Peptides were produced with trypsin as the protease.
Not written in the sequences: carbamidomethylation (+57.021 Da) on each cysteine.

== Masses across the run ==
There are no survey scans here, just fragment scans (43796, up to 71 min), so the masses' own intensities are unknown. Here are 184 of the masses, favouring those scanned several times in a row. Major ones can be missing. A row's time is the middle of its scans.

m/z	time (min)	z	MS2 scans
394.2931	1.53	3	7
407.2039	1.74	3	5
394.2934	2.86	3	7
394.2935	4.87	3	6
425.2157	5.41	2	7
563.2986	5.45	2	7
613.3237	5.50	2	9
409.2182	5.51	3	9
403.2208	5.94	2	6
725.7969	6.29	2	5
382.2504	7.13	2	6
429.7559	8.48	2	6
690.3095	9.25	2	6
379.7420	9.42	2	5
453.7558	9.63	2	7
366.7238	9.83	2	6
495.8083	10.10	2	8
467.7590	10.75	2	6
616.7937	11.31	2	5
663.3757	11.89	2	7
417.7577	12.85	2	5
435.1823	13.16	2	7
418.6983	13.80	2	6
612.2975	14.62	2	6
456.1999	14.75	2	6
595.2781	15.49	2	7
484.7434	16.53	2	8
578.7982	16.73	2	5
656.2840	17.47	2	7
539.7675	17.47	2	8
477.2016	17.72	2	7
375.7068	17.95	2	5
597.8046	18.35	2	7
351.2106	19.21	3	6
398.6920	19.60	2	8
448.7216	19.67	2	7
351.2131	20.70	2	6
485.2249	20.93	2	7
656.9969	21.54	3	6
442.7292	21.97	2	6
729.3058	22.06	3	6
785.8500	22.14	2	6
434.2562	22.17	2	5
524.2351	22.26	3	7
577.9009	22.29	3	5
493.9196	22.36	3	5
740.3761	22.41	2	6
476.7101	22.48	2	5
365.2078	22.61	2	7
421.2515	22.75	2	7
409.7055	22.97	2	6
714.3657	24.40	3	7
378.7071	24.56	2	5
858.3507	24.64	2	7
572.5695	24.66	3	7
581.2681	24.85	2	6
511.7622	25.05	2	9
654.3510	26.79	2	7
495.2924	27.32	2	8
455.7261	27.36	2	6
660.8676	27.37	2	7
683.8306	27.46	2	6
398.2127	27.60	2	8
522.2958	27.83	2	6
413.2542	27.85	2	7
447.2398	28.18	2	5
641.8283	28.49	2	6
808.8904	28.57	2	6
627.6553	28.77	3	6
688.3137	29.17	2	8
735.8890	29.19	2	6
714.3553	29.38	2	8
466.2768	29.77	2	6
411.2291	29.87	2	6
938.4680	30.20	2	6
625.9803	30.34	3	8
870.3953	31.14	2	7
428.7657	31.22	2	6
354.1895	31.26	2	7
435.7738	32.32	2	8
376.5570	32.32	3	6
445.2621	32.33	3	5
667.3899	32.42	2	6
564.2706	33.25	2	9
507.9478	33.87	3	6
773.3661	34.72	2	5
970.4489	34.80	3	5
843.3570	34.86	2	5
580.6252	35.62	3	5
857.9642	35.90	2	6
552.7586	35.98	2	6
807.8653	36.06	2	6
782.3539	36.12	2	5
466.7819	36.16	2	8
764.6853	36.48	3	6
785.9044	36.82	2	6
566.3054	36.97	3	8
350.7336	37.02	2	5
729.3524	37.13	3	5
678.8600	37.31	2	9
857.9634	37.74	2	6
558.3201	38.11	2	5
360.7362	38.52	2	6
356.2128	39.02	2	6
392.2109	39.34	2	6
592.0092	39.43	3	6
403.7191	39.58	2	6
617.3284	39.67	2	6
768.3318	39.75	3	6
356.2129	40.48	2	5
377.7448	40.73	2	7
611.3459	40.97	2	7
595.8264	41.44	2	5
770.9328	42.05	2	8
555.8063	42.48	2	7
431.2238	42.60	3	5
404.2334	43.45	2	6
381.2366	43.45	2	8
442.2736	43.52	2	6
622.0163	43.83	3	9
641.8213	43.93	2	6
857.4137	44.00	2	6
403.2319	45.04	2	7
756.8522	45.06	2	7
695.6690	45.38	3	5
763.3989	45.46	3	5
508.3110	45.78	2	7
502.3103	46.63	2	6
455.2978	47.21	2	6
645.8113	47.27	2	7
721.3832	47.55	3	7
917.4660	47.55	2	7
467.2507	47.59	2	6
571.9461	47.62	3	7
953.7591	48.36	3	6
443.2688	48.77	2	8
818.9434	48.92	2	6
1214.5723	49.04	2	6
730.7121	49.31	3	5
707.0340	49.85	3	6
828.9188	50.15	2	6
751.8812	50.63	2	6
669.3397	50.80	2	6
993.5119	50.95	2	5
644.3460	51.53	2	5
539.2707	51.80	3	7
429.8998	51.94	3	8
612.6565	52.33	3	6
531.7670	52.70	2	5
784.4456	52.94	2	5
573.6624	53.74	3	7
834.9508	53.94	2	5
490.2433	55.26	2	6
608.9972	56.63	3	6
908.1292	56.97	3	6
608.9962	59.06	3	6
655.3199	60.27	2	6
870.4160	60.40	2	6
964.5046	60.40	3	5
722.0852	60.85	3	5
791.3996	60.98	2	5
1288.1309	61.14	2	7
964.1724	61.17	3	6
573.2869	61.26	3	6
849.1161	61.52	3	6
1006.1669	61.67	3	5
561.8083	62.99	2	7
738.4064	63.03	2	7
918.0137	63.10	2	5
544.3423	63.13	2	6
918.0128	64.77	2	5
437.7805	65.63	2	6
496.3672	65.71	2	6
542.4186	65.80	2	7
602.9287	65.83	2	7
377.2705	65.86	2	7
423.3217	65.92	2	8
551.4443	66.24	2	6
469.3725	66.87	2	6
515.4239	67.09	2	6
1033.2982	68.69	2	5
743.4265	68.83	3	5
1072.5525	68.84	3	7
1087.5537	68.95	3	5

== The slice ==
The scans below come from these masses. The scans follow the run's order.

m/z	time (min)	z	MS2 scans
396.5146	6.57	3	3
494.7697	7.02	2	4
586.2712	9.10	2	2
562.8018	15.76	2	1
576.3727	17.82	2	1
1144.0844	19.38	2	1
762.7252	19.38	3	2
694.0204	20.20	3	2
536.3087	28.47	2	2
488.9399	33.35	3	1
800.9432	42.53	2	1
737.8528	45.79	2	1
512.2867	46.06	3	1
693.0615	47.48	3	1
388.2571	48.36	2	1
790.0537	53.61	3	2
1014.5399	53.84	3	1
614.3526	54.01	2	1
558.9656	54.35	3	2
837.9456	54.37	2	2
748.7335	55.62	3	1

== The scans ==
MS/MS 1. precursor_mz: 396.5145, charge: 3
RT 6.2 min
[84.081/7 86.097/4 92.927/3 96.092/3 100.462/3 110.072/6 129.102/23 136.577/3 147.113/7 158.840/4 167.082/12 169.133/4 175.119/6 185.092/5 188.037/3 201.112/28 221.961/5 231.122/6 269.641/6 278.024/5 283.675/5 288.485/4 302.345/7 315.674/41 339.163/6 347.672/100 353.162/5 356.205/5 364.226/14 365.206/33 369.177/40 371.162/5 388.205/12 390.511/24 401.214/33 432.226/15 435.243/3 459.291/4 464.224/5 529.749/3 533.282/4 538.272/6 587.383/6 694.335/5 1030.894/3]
First choice: EMM(ox)NKHPER
Conf.: 95%
Ions assigned: 84.081 Imm-K-NH3, 110.072 Imm-H, 175.119 y1, 201.112 y3²⁺, 269.641 y4²⁺, 390.511 precursor-H2O³⁺, 401.214 y3, 432.226 y7-CH4SO²⁺, 464.224 y7²⁺, 529.749 y8²⁺, 538.272 y4

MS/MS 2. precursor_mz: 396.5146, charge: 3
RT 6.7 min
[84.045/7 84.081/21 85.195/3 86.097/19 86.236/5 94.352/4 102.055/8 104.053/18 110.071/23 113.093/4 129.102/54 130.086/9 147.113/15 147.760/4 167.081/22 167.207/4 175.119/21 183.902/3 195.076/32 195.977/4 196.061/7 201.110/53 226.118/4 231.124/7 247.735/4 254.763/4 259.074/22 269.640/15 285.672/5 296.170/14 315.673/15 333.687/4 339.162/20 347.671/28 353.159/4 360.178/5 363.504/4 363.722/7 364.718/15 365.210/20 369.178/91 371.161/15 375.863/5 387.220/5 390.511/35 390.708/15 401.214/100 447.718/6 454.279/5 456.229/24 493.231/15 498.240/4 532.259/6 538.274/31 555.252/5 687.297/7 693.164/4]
The same precursor as scan 1. A modification may sit on another residue here, which would move the fragments between the two sites. Shared peaks include that scan's y1, y3, y3²⁺, y4 and y4²⁺.
First choice: EM(ox)MNKHPER
Conf.: 98%
Ions assigned: 84.045 Imm-E-H2O, 84.081 Imm-K-NH3, 102.055 a1, 104.053 Imm-M, 110.071 Imm-H, 175.119 y1, 201.110 y3²⁺, 259.074 b2-H2O, 269.640 y4²⁺, 333.687 y5²⁺, 390.511 precursor-H2O³⁺, 390.708 y6²⁺, 401.214 y3, 447.718 y7-NH3²⁺, 456.229 y7²⁺, 538.274 y4

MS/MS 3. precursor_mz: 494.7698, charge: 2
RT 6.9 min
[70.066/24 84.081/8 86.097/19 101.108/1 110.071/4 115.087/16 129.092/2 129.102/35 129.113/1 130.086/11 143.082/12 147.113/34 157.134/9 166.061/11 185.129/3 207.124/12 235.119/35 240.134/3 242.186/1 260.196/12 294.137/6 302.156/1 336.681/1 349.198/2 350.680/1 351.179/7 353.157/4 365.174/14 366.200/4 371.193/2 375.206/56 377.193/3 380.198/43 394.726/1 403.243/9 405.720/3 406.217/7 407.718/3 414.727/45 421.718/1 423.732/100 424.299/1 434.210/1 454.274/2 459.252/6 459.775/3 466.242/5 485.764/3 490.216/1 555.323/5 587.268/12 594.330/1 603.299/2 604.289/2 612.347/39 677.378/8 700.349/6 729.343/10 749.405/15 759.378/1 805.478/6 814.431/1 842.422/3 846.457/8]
First choice: AAPHGTGHIK
Conf.: 99%
Ions assigned: 70.066 Imm-P, 84.081 Imm-K-NH3, 86.097 Imm-L/I, 101.108 Imm-K, 110.071 Imm-H, 115.087 a2, 129.102 y1-H2O, 130.086 y1-NH3, 143.082 b2, 147.113 y1, 207.124 internal PH-CO, 235.119 internal PH, 240.134 b3, 242.186 y2-H2O, 260.196 y2, 349.198 a4, 353.157 internal HGTG, 365.174 b8²⁺, 366.200 y7-H2O²⁺, 375.206 y7²⁺, 377.193 b4, 406.217 a5, 414.727 y8-H2O²⁺, 421.718 b9²⁺, 423.732 y8²⁺, 434.210 b5, 454.274 y4, 459.252 y9²⁺, 485.764 precursor-H2O²⁺, 555.323 y5, 587.268 internal PHGTGH, 594.330 y6-H2O, 612.347 y6, 729.343 b8, 749.405 y7, 814.431 a9, 842.422 b9, 846.457 y8

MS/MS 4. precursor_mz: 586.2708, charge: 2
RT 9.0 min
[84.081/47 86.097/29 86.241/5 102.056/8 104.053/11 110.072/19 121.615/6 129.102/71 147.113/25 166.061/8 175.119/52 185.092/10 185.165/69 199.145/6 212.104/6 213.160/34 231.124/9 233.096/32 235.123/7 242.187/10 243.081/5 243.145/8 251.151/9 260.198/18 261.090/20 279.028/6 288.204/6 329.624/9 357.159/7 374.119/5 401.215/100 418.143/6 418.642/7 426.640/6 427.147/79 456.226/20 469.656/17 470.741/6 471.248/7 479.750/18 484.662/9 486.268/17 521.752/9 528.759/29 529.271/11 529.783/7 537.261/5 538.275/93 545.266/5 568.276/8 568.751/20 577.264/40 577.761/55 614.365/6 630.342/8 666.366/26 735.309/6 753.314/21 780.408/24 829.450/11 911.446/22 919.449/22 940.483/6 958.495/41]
Against scan 1, the neutral mass is about 15.99 Da lighter. Recurring here: that scan's y1, y3 and y4. Moved by the same mass, divided by the ion's charge: that scan's y7²⁺ to 456.226, y8²⁺ to 521.752.
First choice: EMMNKHPER
Conf.: 99%
Ions assigned: 84.081 Imm-K-NH3, 102.056 a1, 104.053 Imm-M, 110.072 Imm-H, 175.119 y1, 233.096 a2, 243.081 b2-H2O, 243.145 internal NK, 261.090 b2, 374.119 b3-H2O, 401.215 y3, 456.226 y7²⁺, 521.752 y8²⁺, 538.275 y4, 577.264 precursor-H2O²⁺, 577.761 precursor-NH3²⁺, 666.366 y5, 753.314 b6-H2O, 780.408 y6, 911.446 y7

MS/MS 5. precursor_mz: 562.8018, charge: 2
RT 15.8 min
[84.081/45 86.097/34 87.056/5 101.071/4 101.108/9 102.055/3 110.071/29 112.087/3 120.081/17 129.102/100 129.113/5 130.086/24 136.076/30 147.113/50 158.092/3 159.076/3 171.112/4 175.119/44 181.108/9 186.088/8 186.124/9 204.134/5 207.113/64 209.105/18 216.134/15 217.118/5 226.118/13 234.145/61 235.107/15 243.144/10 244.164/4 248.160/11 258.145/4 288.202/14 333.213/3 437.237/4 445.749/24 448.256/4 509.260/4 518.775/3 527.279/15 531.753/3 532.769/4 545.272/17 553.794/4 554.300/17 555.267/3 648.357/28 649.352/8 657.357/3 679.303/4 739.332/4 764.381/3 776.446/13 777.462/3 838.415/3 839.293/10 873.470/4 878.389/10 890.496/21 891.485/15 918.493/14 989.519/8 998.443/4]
First choice: AYNKSDLVSK
Conf.: 99%
Ions assigned: 84.081 Imm-K-NH3, 86.097 Imm-L/I, 87.056 Imm-N, 101.108 Imm-K, 129.102 y1-H2O, 130.086 y1-NH3, 136.076 Imm-Y, 147.113 y1, 207.113 a2, 216.134 y2-H2O, 217.118 y2-NH3, 234.145 y2, 235.107 b2, 243.144 internal NK, 333.213 y3, 437.237 y8-NH3²⁺, 445.749 y8²⁺, 518.775 y9-NH3²⁺, 527.279 y9²⁺, 553.794 precursor-H2O²⁺, 648.357 y6, 679.303 b6, 776.446 y7, 873.470 y8-NH3, 890.496 y8

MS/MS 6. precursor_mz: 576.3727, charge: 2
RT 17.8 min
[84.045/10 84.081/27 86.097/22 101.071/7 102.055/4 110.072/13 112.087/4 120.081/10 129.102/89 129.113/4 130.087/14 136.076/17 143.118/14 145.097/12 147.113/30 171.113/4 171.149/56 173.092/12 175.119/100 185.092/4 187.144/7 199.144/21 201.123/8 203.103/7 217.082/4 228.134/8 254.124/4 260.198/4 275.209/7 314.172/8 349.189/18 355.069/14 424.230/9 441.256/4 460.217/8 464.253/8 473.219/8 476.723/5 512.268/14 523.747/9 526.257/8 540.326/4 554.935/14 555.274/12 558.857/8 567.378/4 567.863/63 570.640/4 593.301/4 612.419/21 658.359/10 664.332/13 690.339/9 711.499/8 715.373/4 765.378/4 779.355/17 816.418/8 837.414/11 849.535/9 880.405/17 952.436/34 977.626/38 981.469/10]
First choice: AVNRVPVLKR
Conf.: 95%
Ions assigned: 84.081 Imm-K-NH3, 86.097 Imm-L/I, 112.087 Imm-R-NH3, 129.113 Imm-R, 143.118 a2, 171.113 b2, 175.119 y1, 424.230 b4-NH3, 441.256 b4, 540.326 b5, 567.863 precursor-NH3²⁺, 612.419 y5, 849.535 b8, 977.626 b9

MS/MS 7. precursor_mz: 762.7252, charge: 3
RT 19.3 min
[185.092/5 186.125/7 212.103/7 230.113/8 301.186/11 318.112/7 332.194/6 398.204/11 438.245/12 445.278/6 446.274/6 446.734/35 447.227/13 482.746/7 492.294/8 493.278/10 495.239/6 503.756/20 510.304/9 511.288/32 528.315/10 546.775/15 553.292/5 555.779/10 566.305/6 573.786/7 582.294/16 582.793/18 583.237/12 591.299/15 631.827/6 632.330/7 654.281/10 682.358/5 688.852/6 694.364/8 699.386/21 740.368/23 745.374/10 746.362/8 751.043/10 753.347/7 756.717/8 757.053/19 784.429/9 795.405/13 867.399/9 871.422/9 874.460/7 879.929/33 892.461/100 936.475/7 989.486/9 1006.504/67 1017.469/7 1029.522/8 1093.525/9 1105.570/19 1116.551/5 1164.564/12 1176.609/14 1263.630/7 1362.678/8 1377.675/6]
First choice: QTGKLPGNQGEAVNPTQQHGPK
Conf.: 99%
Ions assigned: 186.125 internal GK, 212.103 b2-H2O, 230.113 b2, 301.186 y3, 398.204 y7²⁺, 438.245 y4, 446.734 y8²⁺, 482.746 b10-NH3²⁺, 495.239 y9-NH3²⁺, 503.756 y9²⁺, 510.304 b5-H2O, 511.288 b5-NH3, 528.315 b5, 546.775 b11-H2O²⁺, 553.292 y10²⁺, 555.779 b11²⁺, 566.305 y5, 582.294 b12-H2O²⁺, 582.793 b12-H2O²⁺ iso1, 591.299 b12²⁺, 631.827 b13-H2O²⁺, 632.330 b13-H2O²⁺ iso1, 688.852 b14-H2O²⁺, 694.364 y6, 756.717 precursor-H2O³⁺, 757.053 precursor-NH3³⁺, 795.405 y7, 871.422 y17-NH3²⁺, 874.460 y8-H2O, 879.929 y17²⁺, 892.461 y8, 936.475 y18²⁺, 989.486 y9-NH3, 1006.504 y9, 1093.525 b11-NH3, 1105.570 y10, 1164.564 b12-NH3, 1176.609 y11, 1263.630 b13-NH3, 1362.678 y13, 1377.675 b14-NH3

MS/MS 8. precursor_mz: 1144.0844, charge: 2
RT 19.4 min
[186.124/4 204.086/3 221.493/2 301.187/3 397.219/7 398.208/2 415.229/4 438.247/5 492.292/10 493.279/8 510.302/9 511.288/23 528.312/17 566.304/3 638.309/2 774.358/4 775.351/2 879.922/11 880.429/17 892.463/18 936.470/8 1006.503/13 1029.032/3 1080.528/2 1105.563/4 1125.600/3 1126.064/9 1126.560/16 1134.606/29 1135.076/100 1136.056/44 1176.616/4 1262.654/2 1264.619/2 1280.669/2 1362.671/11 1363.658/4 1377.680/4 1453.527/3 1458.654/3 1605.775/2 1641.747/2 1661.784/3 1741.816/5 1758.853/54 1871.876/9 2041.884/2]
First choice: QTGKLPGNQGEAVNPTQQHGPK at M+1
Conf.: 99%
Ions assigned: 186.124 internal GK, 301.187 y3, 397.219 b4-H2O, 398.208 b4-NH3, 415.229 b4, 438.247 y4, 510.302 b5-H2O, 511.288 b5-NH3, 528.312 b5, 566.304 y5, 879.922 y17²⁺, 880.429 y17²⁺ iso1, 892.463 y8, 936.470 y18²⁺, 1006.503 y9, 1029.032 y20²⁺, 1105.563 y10, 1135.076 precursor-NH3²⁺, 1176.616 y11, 1262.654 b13-H2O, 1280.669 b13, 1362.671 y13, 1377.680 b14-NH3, 1661.784 y16, 1741.816 y17-NH3, 1758.853 y17

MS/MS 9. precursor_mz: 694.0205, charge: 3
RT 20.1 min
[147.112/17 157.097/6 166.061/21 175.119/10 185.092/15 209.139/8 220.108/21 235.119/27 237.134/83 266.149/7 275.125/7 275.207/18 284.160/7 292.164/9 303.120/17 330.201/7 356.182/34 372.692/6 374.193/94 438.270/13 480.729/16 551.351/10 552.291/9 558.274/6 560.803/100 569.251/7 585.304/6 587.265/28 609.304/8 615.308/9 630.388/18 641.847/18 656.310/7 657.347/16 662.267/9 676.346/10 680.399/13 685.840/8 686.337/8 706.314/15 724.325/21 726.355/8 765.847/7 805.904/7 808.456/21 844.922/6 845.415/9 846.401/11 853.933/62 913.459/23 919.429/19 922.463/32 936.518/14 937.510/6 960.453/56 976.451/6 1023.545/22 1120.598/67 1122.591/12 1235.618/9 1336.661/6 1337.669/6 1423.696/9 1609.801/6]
First choice: VHHPSVSTDPSQQELYKK
Conf.: 99%
Ions assigned: 147.112 y1, 157.097 internal PS-CO, 185.092 internal PS, 209.139 a2, 235.119 internal HP, 237.134 b2, 266.149 internal PSV-H2O, 275.125 internal HH, 275.207 y2, 284.160 internal PSV, 292.164 internal YK, 356.182 b3-H2O, 372.692 b7²⁺, 374.193 b3, 438.270 y3, 480.729 b9²⁺, 551.351 y4, 552.291 y9-NH3²⁺, 558.274 b5, 560.803 y9²⁺, 587.265 internal PSVSTD, 609.304 y10-H2O²⁺, 615.308 y16³⁺, 657.347 b6, 680.399 y5, 808.456 y6, 844.922 y15-H2O²⁺, 845.415 b8, 853.933 y15²⁺, 913.459 y16-H2O²⁺, 922.463 y16²⁺, 936.518 y7, 960.453 b9, 1023.545 y8, 1120.598 y9, 1235.618 y10, 1336.661 y11, 1337.669 y11 iso1, 1423.696 y12, 1609.801 y14

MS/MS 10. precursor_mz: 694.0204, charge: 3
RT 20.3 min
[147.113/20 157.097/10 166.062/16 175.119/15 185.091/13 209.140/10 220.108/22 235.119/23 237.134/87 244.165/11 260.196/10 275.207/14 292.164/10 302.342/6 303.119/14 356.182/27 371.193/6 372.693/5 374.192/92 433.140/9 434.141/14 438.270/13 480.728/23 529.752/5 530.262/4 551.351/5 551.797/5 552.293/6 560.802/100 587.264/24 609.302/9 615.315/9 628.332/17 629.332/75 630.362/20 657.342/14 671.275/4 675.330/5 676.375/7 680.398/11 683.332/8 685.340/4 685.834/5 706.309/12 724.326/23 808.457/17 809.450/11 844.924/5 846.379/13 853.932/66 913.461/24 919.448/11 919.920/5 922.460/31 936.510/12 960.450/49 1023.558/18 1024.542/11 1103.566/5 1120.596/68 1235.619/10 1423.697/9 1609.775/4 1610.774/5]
The same precursor as scan 9 and at about the same time. Recurring here: scan 9's y7, y8, y9, y9²⁺, y10, y12, y15²⁺ and y16²⁺.
First choice: VHHPSVSTDPSQQELYKK
Conf.: 99%
Ions assigned: 147.113 y1, 157.097 internal PS-CO, 185.091 internal PS, 209.140 a2, 235.119 internal HP, 237.134 b2, 275.207 y2, 292.164 internal YK, 356.182 b3-H2O, 371.193 internal QEL, 372.693 b7²⁺, 374.192 b3, 438.270 y3, 480.728 b9²⁺, 551.351 y4, 551.797 y9-H2O²⁺, 552.293 y9-NH3²⁺, 560.802 y9²⁺, 587.264 internal PSVSTD, 609.302 y10-H2O²⁺, 657.342 b6, 680.398 y5, 683.332 internal PSQQEL, 808.457 y6, 844.924 y15-H2O²⁺, 853.932 y15²⁺, 913.461 y16-H2O²⁺, 922.460 y16²⁺, 936.510 y7, 960.450 b9, 1023.558 y8, 1103.566 y9-NH3, 1120.596 y9, 1235.619 y10, 1423.697 y12

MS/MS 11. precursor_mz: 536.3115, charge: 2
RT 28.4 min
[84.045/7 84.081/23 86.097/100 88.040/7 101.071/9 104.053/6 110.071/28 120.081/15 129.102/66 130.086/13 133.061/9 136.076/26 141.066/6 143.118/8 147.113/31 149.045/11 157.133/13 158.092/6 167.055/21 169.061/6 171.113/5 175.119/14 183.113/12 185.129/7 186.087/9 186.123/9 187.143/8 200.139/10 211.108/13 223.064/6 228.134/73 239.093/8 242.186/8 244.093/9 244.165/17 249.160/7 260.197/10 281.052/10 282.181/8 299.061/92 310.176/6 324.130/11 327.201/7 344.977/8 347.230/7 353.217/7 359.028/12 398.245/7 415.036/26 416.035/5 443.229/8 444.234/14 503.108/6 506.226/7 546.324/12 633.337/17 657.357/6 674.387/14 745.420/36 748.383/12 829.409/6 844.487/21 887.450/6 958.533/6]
First choice: LNVAQAQSLK
Conf.: 99%
Ions assigned: 84.045 Imm-Q-NH3, 84.081 Imm-K-NH3, 86.097 Imm-L/I, 101.071 Imm-Q, 129.102 y1-H2O, 130.086 y1-NH3, 147.113 y1, 200.139 a2, 211.108 b2-NH3, 228.134 b2, 242.186 y2-H2O, 260.197 y2, 310.176 b3-NH3, 327.201 b3, 347.230 y3, 398.245 b4, 546.324 y5, 657.357 y6-NH3, 674.387 y6, 745.420 y7, 844.487 y8, 958.533 y9

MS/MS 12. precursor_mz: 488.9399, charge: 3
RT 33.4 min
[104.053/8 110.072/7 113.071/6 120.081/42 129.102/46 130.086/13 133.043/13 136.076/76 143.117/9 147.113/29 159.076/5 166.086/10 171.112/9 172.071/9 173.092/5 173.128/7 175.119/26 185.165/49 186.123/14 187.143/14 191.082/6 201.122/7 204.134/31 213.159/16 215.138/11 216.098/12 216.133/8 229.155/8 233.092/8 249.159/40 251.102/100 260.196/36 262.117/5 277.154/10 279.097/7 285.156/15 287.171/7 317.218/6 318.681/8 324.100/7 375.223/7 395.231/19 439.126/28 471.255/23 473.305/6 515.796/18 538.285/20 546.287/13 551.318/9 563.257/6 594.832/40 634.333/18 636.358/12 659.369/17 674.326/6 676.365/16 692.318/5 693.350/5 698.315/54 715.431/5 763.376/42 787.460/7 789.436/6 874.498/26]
First choice: LYSAGVSKIEIER
Conf.: 99%
Ions assigned: 136.076 Imm-Y, 175.119 y1, 216.098 internal SAG, 249.159 a2, 277.154 b2, 515.796 y9²⁺, 546.287 y4, 551.318 y10²⁺, 594.832 y11²⁺, 659.369 y5, 676.365 y12²⁺, 787.460 y6, 874.498 y7

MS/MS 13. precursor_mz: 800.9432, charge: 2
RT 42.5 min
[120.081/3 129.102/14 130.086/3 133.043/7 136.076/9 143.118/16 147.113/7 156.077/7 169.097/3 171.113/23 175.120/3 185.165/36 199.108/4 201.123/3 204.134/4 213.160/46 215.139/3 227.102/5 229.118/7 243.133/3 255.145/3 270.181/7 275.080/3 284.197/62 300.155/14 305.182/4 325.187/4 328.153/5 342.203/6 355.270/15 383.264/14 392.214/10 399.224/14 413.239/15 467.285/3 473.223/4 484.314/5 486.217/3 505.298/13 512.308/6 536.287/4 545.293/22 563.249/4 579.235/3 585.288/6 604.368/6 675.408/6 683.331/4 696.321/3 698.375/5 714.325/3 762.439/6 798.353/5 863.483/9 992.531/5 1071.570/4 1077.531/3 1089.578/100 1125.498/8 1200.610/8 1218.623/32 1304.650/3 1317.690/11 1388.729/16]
First choice: IVAVEPETSAVLSTGK
Conf.: 99%
Ions assigned: 129.102 y1-H2O, 130.086 y1-NH3, 143.118 internal VA-CO, 147.113 y1, 171.113 internal VA, 185.165 a2, 199.108 internal EP-CO, 201.123 internal LS, 204.134 y2, 213.160 b2, 227.102 internal EP, 229.118 internal VE, 270.181 internal VAV, 284.197 b3, 300.155 internal AVE, 305.182 y3, 328.153 internal PET, 355.270 a4, 383.264 b4, 392.214 y4, 399.224 internal VAVE, 484.314 a5, 486.217 internal PETSA, 505.298 y5, 512.308 b5, 536.287 y11-H2O²⁺, 545.293 y11²⁺, 585.288 internal PETSAV, 604.368 y6, 675.408 y7, 762.439 y8, 863.483 y9, 992.531 y10, 1071.570 y11-H2O, 1089.578 y11, 1200.610 y12-H2O, 1218.623 y12, 1317.690 y13, 1388.729 y14

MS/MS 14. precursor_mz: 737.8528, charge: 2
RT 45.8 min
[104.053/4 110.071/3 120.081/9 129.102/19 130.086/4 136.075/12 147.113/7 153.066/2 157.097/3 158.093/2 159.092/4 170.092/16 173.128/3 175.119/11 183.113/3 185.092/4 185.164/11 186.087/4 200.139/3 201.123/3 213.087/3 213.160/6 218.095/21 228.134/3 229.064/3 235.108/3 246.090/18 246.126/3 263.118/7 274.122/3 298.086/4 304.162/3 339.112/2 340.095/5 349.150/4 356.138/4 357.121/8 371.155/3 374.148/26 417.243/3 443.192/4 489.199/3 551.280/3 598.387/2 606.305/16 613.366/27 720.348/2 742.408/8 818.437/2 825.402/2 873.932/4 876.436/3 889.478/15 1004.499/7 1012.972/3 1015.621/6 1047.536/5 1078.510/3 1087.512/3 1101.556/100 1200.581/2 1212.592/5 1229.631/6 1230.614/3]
First choice: NMQPDFEPVIER
Conf.: 99%
Ions assigned: 104.053 Imm-M, 120.081 Imm-F, 158.093 y1-NH3, 175.119 y1, 185.092 internal PD-CO, 185.164 internal VI-CO, 213.087 internal PD, 213.160 internal VI, 218.095 a2, 229.064 b2-NH3, 246.090 b2, 304.162 y2, 356.138 b3-H2O, 357.121 b3-NH3, 374.148 b3, 417.243 y3, 489.199 internal PDFE, 551.280 y9²⁺, 606.305 y10-H2O²⁺, 613.366 y5, 742.408 y6, 889.478 y7, 1004.499 y8, 1101.556 y9, 1212.592 y10-NH3

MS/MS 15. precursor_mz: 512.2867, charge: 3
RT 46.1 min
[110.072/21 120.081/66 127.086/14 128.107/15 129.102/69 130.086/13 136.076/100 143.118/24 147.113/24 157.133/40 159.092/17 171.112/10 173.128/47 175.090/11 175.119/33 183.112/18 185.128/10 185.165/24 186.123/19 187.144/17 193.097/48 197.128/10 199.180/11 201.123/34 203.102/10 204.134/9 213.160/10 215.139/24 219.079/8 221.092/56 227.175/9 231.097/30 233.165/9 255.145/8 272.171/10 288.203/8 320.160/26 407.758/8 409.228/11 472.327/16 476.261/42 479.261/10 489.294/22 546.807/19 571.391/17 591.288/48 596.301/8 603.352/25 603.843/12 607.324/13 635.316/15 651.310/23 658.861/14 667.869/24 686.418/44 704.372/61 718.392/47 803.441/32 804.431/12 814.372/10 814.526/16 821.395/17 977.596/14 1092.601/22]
First choice: VTEIDYKDVALLR
Conf.: 99%
Ions assigned: 136.076 Imm-Y, 173.128 a2, 175.119 y1, 183.112 b2-H2O, 201.123 b2, 288.203 y2, 407.758 y7²⁺, 472.327 y4, 479.261 y12³⁺, 489.294 y8²⁺, 546.807 y9²⁺, 571.391 y5, 603.352 y10²⁺, 658.861 y11-H2O²⁺, 667.869 y11²⁺, 686.418 y6, 718.392 y12²⁺, 814.526 y7, 1092.601 y9

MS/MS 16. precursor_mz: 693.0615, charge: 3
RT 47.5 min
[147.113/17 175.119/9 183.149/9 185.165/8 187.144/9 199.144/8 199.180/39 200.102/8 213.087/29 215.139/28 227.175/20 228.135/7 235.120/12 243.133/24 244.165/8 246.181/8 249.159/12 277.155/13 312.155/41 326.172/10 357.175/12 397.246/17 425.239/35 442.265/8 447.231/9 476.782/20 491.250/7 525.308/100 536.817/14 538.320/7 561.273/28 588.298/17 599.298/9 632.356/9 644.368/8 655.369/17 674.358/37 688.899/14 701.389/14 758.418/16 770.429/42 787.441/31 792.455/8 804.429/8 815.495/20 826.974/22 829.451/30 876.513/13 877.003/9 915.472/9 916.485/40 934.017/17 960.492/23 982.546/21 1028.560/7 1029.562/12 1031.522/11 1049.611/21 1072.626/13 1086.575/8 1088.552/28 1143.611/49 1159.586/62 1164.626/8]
First choice: IPDVIYIVDPHKEQIAVK
Conf.: 99%
Ions assigned: 147.113 y1, 183.149 a2, 246.181 y2, 312.155 internal PDV, 326.172 b3, 397.246 a4, 425.239 b4, 476.782 y8²⁺, 491.250 internal DVIY, 525.308 y9²⁺, 538.320 b5, 588.298 internal PDVIY, 632.356 y11²⁺, 655.369 y17³⁺, 688.899 y12²⁺, 701.389 b6, 770.429 y13²⁺, 815.495 y7, 826.974 y14²⁺, 876.513 y15²⁺, 934.017 y16²⁺, 982.546 y17²⁺, 1028.560 b9, 1049.611 y9, 1164.626 y10

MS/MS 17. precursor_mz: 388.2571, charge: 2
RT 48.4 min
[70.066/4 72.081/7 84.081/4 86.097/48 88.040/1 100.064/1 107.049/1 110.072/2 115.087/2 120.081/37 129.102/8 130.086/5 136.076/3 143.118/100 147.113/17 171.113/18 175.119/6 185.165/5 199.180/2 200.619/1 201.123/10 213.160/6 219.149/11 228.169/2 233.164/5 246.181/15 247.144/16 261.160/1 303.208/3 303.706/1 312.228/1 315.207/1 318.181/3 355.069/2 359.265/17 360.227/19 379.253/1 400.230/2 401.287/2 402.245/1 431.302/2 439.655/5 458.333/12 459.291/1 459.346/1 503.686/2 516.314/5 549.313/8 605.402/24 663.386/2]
First choice: GLFVLVK
Conf.: 40%
Runners-up: GIFVLVK, probability 40%; another sequence or form, probability 20%
I/L variants: identical fragment masses.
Ions assigned for the first candidate: 72.081 Imm-V, 84.081 Imm-K-NH3, 86.097 Imm-L/I, 120.081 Imm-F, 129.102 y1-H2O, 130.086 y1-NH3, 143.118 a2, 147.113 y1, 171.113 b2, 185.165 internal VL-CO, 213.160 internal VL, 219.149 internal FV-CO, 228.169 y2-H2O, 233.164 internal LF-CO, 246.181 y2, 247.144 internal FV, 261.160 internal LF, 303.208 y5²⁺, 312.228 internal VLV, 318.181 b3, 359.265 y3, 360.227 internal LFV, 379.253 precursor-H2O²⁺, 458.333 y4, 605.402 y5

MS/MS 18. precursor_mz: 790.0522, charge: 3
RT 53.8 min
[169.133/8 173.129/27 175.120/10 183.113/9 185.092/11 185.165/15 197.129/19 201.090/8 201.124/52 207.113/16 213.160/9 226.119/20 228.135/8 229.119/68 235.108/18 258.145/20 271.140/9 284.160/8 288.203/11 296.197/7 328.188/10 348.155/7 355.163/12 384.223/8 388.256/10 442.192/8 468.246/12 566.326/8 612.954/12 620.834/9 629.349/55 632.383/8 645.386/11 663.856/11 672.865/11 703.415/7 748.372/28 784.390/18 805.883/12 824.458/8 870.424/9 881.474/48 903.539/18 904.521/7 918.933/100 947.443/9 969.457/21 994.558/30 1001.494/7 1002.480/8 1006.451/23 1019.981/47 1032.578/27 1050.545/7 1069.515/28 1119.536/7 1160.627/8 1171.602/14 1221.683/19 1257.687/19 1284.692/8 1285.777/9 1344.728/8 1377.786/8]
First choice: unknown

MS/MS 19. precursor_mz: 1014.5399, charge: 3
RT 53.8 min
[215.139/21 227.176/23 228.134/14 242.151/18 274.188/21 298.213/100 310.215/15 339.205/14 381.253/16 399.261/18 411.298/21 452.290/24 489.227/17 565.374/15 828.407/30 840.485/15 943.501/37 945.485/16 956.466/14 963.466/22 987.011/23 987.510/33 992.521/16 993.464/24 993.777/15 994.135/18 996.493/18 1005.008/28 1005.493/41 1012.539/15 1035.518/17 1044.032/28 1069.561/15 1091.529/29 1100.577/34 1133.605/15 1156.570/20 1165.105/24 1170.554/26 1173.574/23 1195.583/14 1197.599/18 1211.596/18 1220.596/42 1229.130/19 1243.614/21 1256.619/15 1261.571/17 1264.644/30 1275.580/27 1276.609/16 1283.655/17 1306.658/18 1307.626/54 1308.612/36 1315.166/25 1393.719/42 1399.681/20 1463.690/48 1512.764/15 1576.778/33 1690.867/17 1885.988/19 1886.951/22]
First choice: AILLTAQELNSPVILGVSEGAGKYM(ox)TGYK at M+2
Conf.: 90%
Ions assigned: 215.139 internal LT, 227.176 internal IL, 228.134 internal LN, 298.213 b3, 310.215 internal PVI, 399.261 internal LLTA, 411.298 b4, 565.374 b6-H2O, 840.485 b8, 943.501 y18²⁺, 963.466 y8, 987.011 y19²⁺, 987.510 y19²⁺ iso1, 1035.518 y20-NH3²⁺, 1044.032 y20²⁺, 1091.529 y10, 1100.577 y21²⁺, 1156.570 y22-NH3²⁺, 1165.105 y22²⁺, 1220.596 y23-NH3²⁺, 1229.130 y23²⁺, 1264.644 y24²⁺, 1306.658 y25-NH3²⁺, 1315.166 y25²⁺, 1463.690 y14, 1576.778 y15, 1885.988 y18

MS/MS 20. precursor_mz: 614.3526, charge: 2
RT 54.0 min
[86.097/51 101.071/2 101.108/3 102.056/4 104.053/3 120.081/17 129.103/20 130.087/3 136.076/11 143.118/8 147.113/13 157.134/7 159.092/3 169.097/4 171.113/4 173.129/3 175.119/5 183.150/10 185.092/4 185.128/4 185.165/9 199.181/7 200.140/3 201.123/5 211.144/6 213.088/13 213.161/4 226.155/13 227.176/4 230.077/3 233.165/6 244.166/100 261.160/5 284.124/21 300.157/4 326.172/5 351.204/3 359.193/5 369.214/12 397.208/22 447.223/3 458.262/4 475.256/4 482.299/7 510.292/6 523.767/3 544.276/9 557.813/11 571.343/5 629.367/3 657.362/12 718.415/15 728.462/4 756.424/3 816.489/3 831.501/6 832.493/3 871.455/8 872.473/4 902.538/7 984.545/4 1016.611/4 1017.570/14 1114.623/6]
First choice: LPDAIFIVDPK
Conf.: 50%
Runners-up: IPDAIFIVDPK, probability 50%
I/L variants: identical fragment masses.
Ions assigned for the first candidate: 86.097 Imm-L/I, 101.108 Imm-K, 120.081 Imm-F, 129.103 y1-H2O, 130.087 y1-NH3, 147.113 y1, 157.134 internal AI-CO, 183.150 a2, 185.092 internal PD-CO, 185.128 internal AI, 185.165 internal IV-CO, 211.144 b2, 213.088 internal PD, 213.161 internal IV, 226.155 y2-H2O, 233.165 internal IF-CO, 244.166 y2, 261.160 internal IF, 284.124 internal PDA, 300.157 internal DAI, 326.172 b3, 359.193 y3, 369.214 a4, 397.208 b4, 447.223 internal DAIF, 458.262 y4, 475.256 internal FIVD, 482.299 a5, 510.292 b5, 544.276 internal PDAIF, 557.813 y10²⁺, 571.343 y5, 629.367 a6, 657.362 b6, 718.415 y6, 831.501 y7, 902.538 y8, 984.545 b9, 1017.570 y9, 1114.623 y10

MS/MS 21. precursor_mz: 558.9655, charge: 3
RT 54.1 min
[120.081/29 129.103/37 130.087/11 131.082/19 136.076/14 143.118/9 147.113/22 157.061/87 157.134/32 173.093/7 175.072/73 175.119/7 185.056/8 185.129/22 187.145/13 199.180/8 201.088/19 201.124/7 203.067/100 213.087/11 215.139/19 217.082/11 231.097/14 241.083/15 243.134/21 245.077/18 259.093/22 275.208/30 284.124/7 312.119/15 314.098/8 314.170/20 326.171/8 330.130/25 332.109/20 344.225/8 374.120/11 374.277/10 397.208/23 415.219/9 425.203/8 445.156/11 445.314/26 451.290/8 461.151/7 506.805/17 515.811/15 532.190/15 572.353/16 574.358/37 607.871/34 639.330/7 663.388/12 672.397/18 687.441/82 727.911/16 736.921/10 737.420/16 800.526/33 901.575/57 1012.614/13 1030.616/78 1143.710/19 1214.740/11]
First choice: SDEEAIETILEAVKK
Conf.: 99%
Ions assigned: 129.103 y1-H2O, 130.087 y1-NH3, 147.113 y1, 157.134 internal AI-CO, 173.093 internal EA-CO, 175.072 a2, 185.056 b2-H2O, 185.129 internal AI, 187.145 internal TI-CO, 201.088 internal EA, 203.067 b2, 213.087 internal ET-H2O, 215.139 internal TI, 217.082 internal DE-CO, 231.097 internal ET, 241.083 internal EE-H2O, 243.134 internal IE, 245.077 internal DE, 259.093 internal EE, 275.208 y2, 312.119 internal EEA-H2O, 314.098 b3-H2O, 314.170 internal EAI, 330.130 internal EEA, 332.109 b3, 344.225 y6²⁺, 374.120 internal DEE, 374.277 y3, 415.219 internal AIET, 445.156 internal DEEA, 445.314 y4, 451.290 y8²⁺, 461.151 b4, 506.805 y9-H2O²⁺, 515.811 y9²⁺, 532.190 b5, 572.353 y10²⁺, 574.358 y5, 607.871 y11²⁺, 663.388 y12-H2O²⁺, 672.397 y12²⁺, 687.441 y6, 727.911 y13-H2O²⁺, 736.921 y13²⁺, 737.420 y13²⁺ iso1, 800.526 y7, 901.575 y8, 1012.614 y9-H2O, 1030.616 y9, 1143.710 y10, 1214.740 y11

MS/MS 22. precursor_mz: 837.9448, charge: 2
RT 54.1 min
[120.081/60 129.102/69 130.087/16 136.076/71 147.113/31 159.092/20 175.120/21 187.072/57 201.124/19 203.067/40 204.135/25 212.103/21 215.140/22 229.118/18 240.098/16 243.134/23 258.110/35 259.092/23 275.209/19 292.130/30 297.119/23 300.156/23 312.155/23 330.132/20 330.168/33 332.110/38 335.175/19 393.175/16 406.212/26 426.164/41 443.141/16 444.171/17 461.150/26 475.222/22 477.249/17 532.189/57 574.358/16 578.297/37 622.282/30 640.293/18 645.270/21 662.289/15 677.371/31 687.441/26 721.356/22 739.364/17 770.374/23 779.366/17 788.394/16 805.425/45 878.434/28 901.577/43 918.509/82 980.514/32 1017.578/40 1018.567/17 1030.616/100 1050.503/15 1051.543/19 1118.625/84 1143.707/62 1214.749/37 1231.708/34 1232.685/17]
Same neutral mass as scan 21, in a different charge state and at about the same time. Recurring here: scan 21's y1, y2, y5, y6, y8, y9, y10 and y11.
First choice: SDEEAIETILEAVKK
Conf.: 99%
Ions assigned: 129.102 y1-H2O, 130.087 y1-NH3, 147.113 y1, 203.067 b2, 275.209 y2, 300.156 internal EAV, 330.132 internal EEA, 332.110 b3, 443.141 b4-H2O, 461.150 b4, 532.189 b5, 574.358 y5, 645.270 b6, 687.441 y6, 901.577 y8, 1030.616 y9, 1143.707 y10, 1214.749 y11

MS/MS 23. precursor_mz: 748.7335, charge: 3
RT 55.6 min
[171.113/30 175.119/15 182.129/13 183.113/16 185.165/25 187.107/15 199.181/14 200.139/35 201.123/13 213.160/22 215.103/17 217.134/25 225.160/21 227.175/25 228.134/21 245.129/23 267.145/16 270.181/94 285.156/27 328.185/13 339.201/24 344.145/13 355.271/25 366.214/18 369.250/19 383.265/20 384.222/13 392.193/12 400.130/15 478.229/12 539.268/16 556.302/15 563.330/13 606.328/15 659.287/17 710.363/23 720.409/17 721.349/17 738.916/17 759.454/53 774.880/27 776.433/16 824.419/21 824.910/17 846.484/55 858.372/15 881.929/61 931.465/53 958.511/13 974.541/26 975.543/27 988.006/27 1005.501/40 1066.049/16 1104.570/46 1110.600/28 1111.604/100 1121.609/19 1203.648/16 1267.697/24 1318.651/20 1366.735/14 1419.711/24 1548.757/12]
First choice: IGVLVDVETDVVNDAVKEMAK
Conf.: 99%
Ions assigned: 171.113 b2, 200.139 y2-H2O, 201.123 y2-NH3, 270.181 b3, 328.185 internal LVD, 344.145 internal DVE, 355.271 a4, 369.250 internal GVLV, 383.265 b4, 478.229 y4, 606.328 y5, 710.363 y13²⁺, 774.880 y14²⁺, 776.433 y7, 824.419 y15²⁺, 881.929 y16²⁺, 931.465 y17²⁺, 988.006 y18²⁺, 1005.501 y9, 1066.049 y20²⁺, 1104.570 y10, 1203.648 y11, 1419.711 y13, 1548.757 y14
Apparently also in the isolation window: QVGVPYIVVFMNK, charge 2, m/z 747.41; its peaks: 228.134 b2, 285.156 b3, 384.222 b4, 392.193 y3, 539.268 y4, 1110.600 y9

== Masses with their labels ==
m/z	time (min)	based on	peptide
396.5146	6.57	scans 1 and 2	EM(ox)MNKHPER
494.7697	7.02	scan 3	AAPHGTGHIK
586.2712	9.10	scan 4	EMMNKHPER
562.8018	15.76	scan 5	AYNKSDLVSK
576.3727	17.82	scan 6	AVNRVPVLKR
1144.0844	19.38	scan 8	QTGKLPGNQGEAVNPTQQHGPK at M+1
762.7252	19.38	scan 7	QTGKLPGNQGEAVNPTQQHGPK
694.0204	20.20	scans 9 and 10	VHHPSVSTDPSQQELYKK
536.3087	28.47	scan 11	LNVAQAQSLK
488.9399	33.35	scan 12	LYSAGVSKIEIER
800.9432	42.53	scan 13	IVAVEPETSAVLSTGK
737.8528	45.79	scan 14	NMQPDFEPVIER
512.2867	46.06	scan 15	VTEIDYKDVALLR
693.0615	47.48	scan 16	IPDVIYIVDPHKEQIAVK
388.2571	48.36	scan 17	GLFVLVK (only a guess)
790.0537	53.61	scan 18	unassigned
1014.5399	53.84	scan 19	AILLTAQELNSPVILGVSEGAGKYM(ox)TGYK at M+2
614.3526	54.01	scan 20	LPDAIFIVDPK (I or L uncertain)
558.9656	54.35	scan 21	SDEEAIETILEAVKK
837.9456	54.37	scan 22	SDEEAIETILEAVKK
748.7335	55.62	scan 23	IGVLVDVETDVVNDAVKEMAK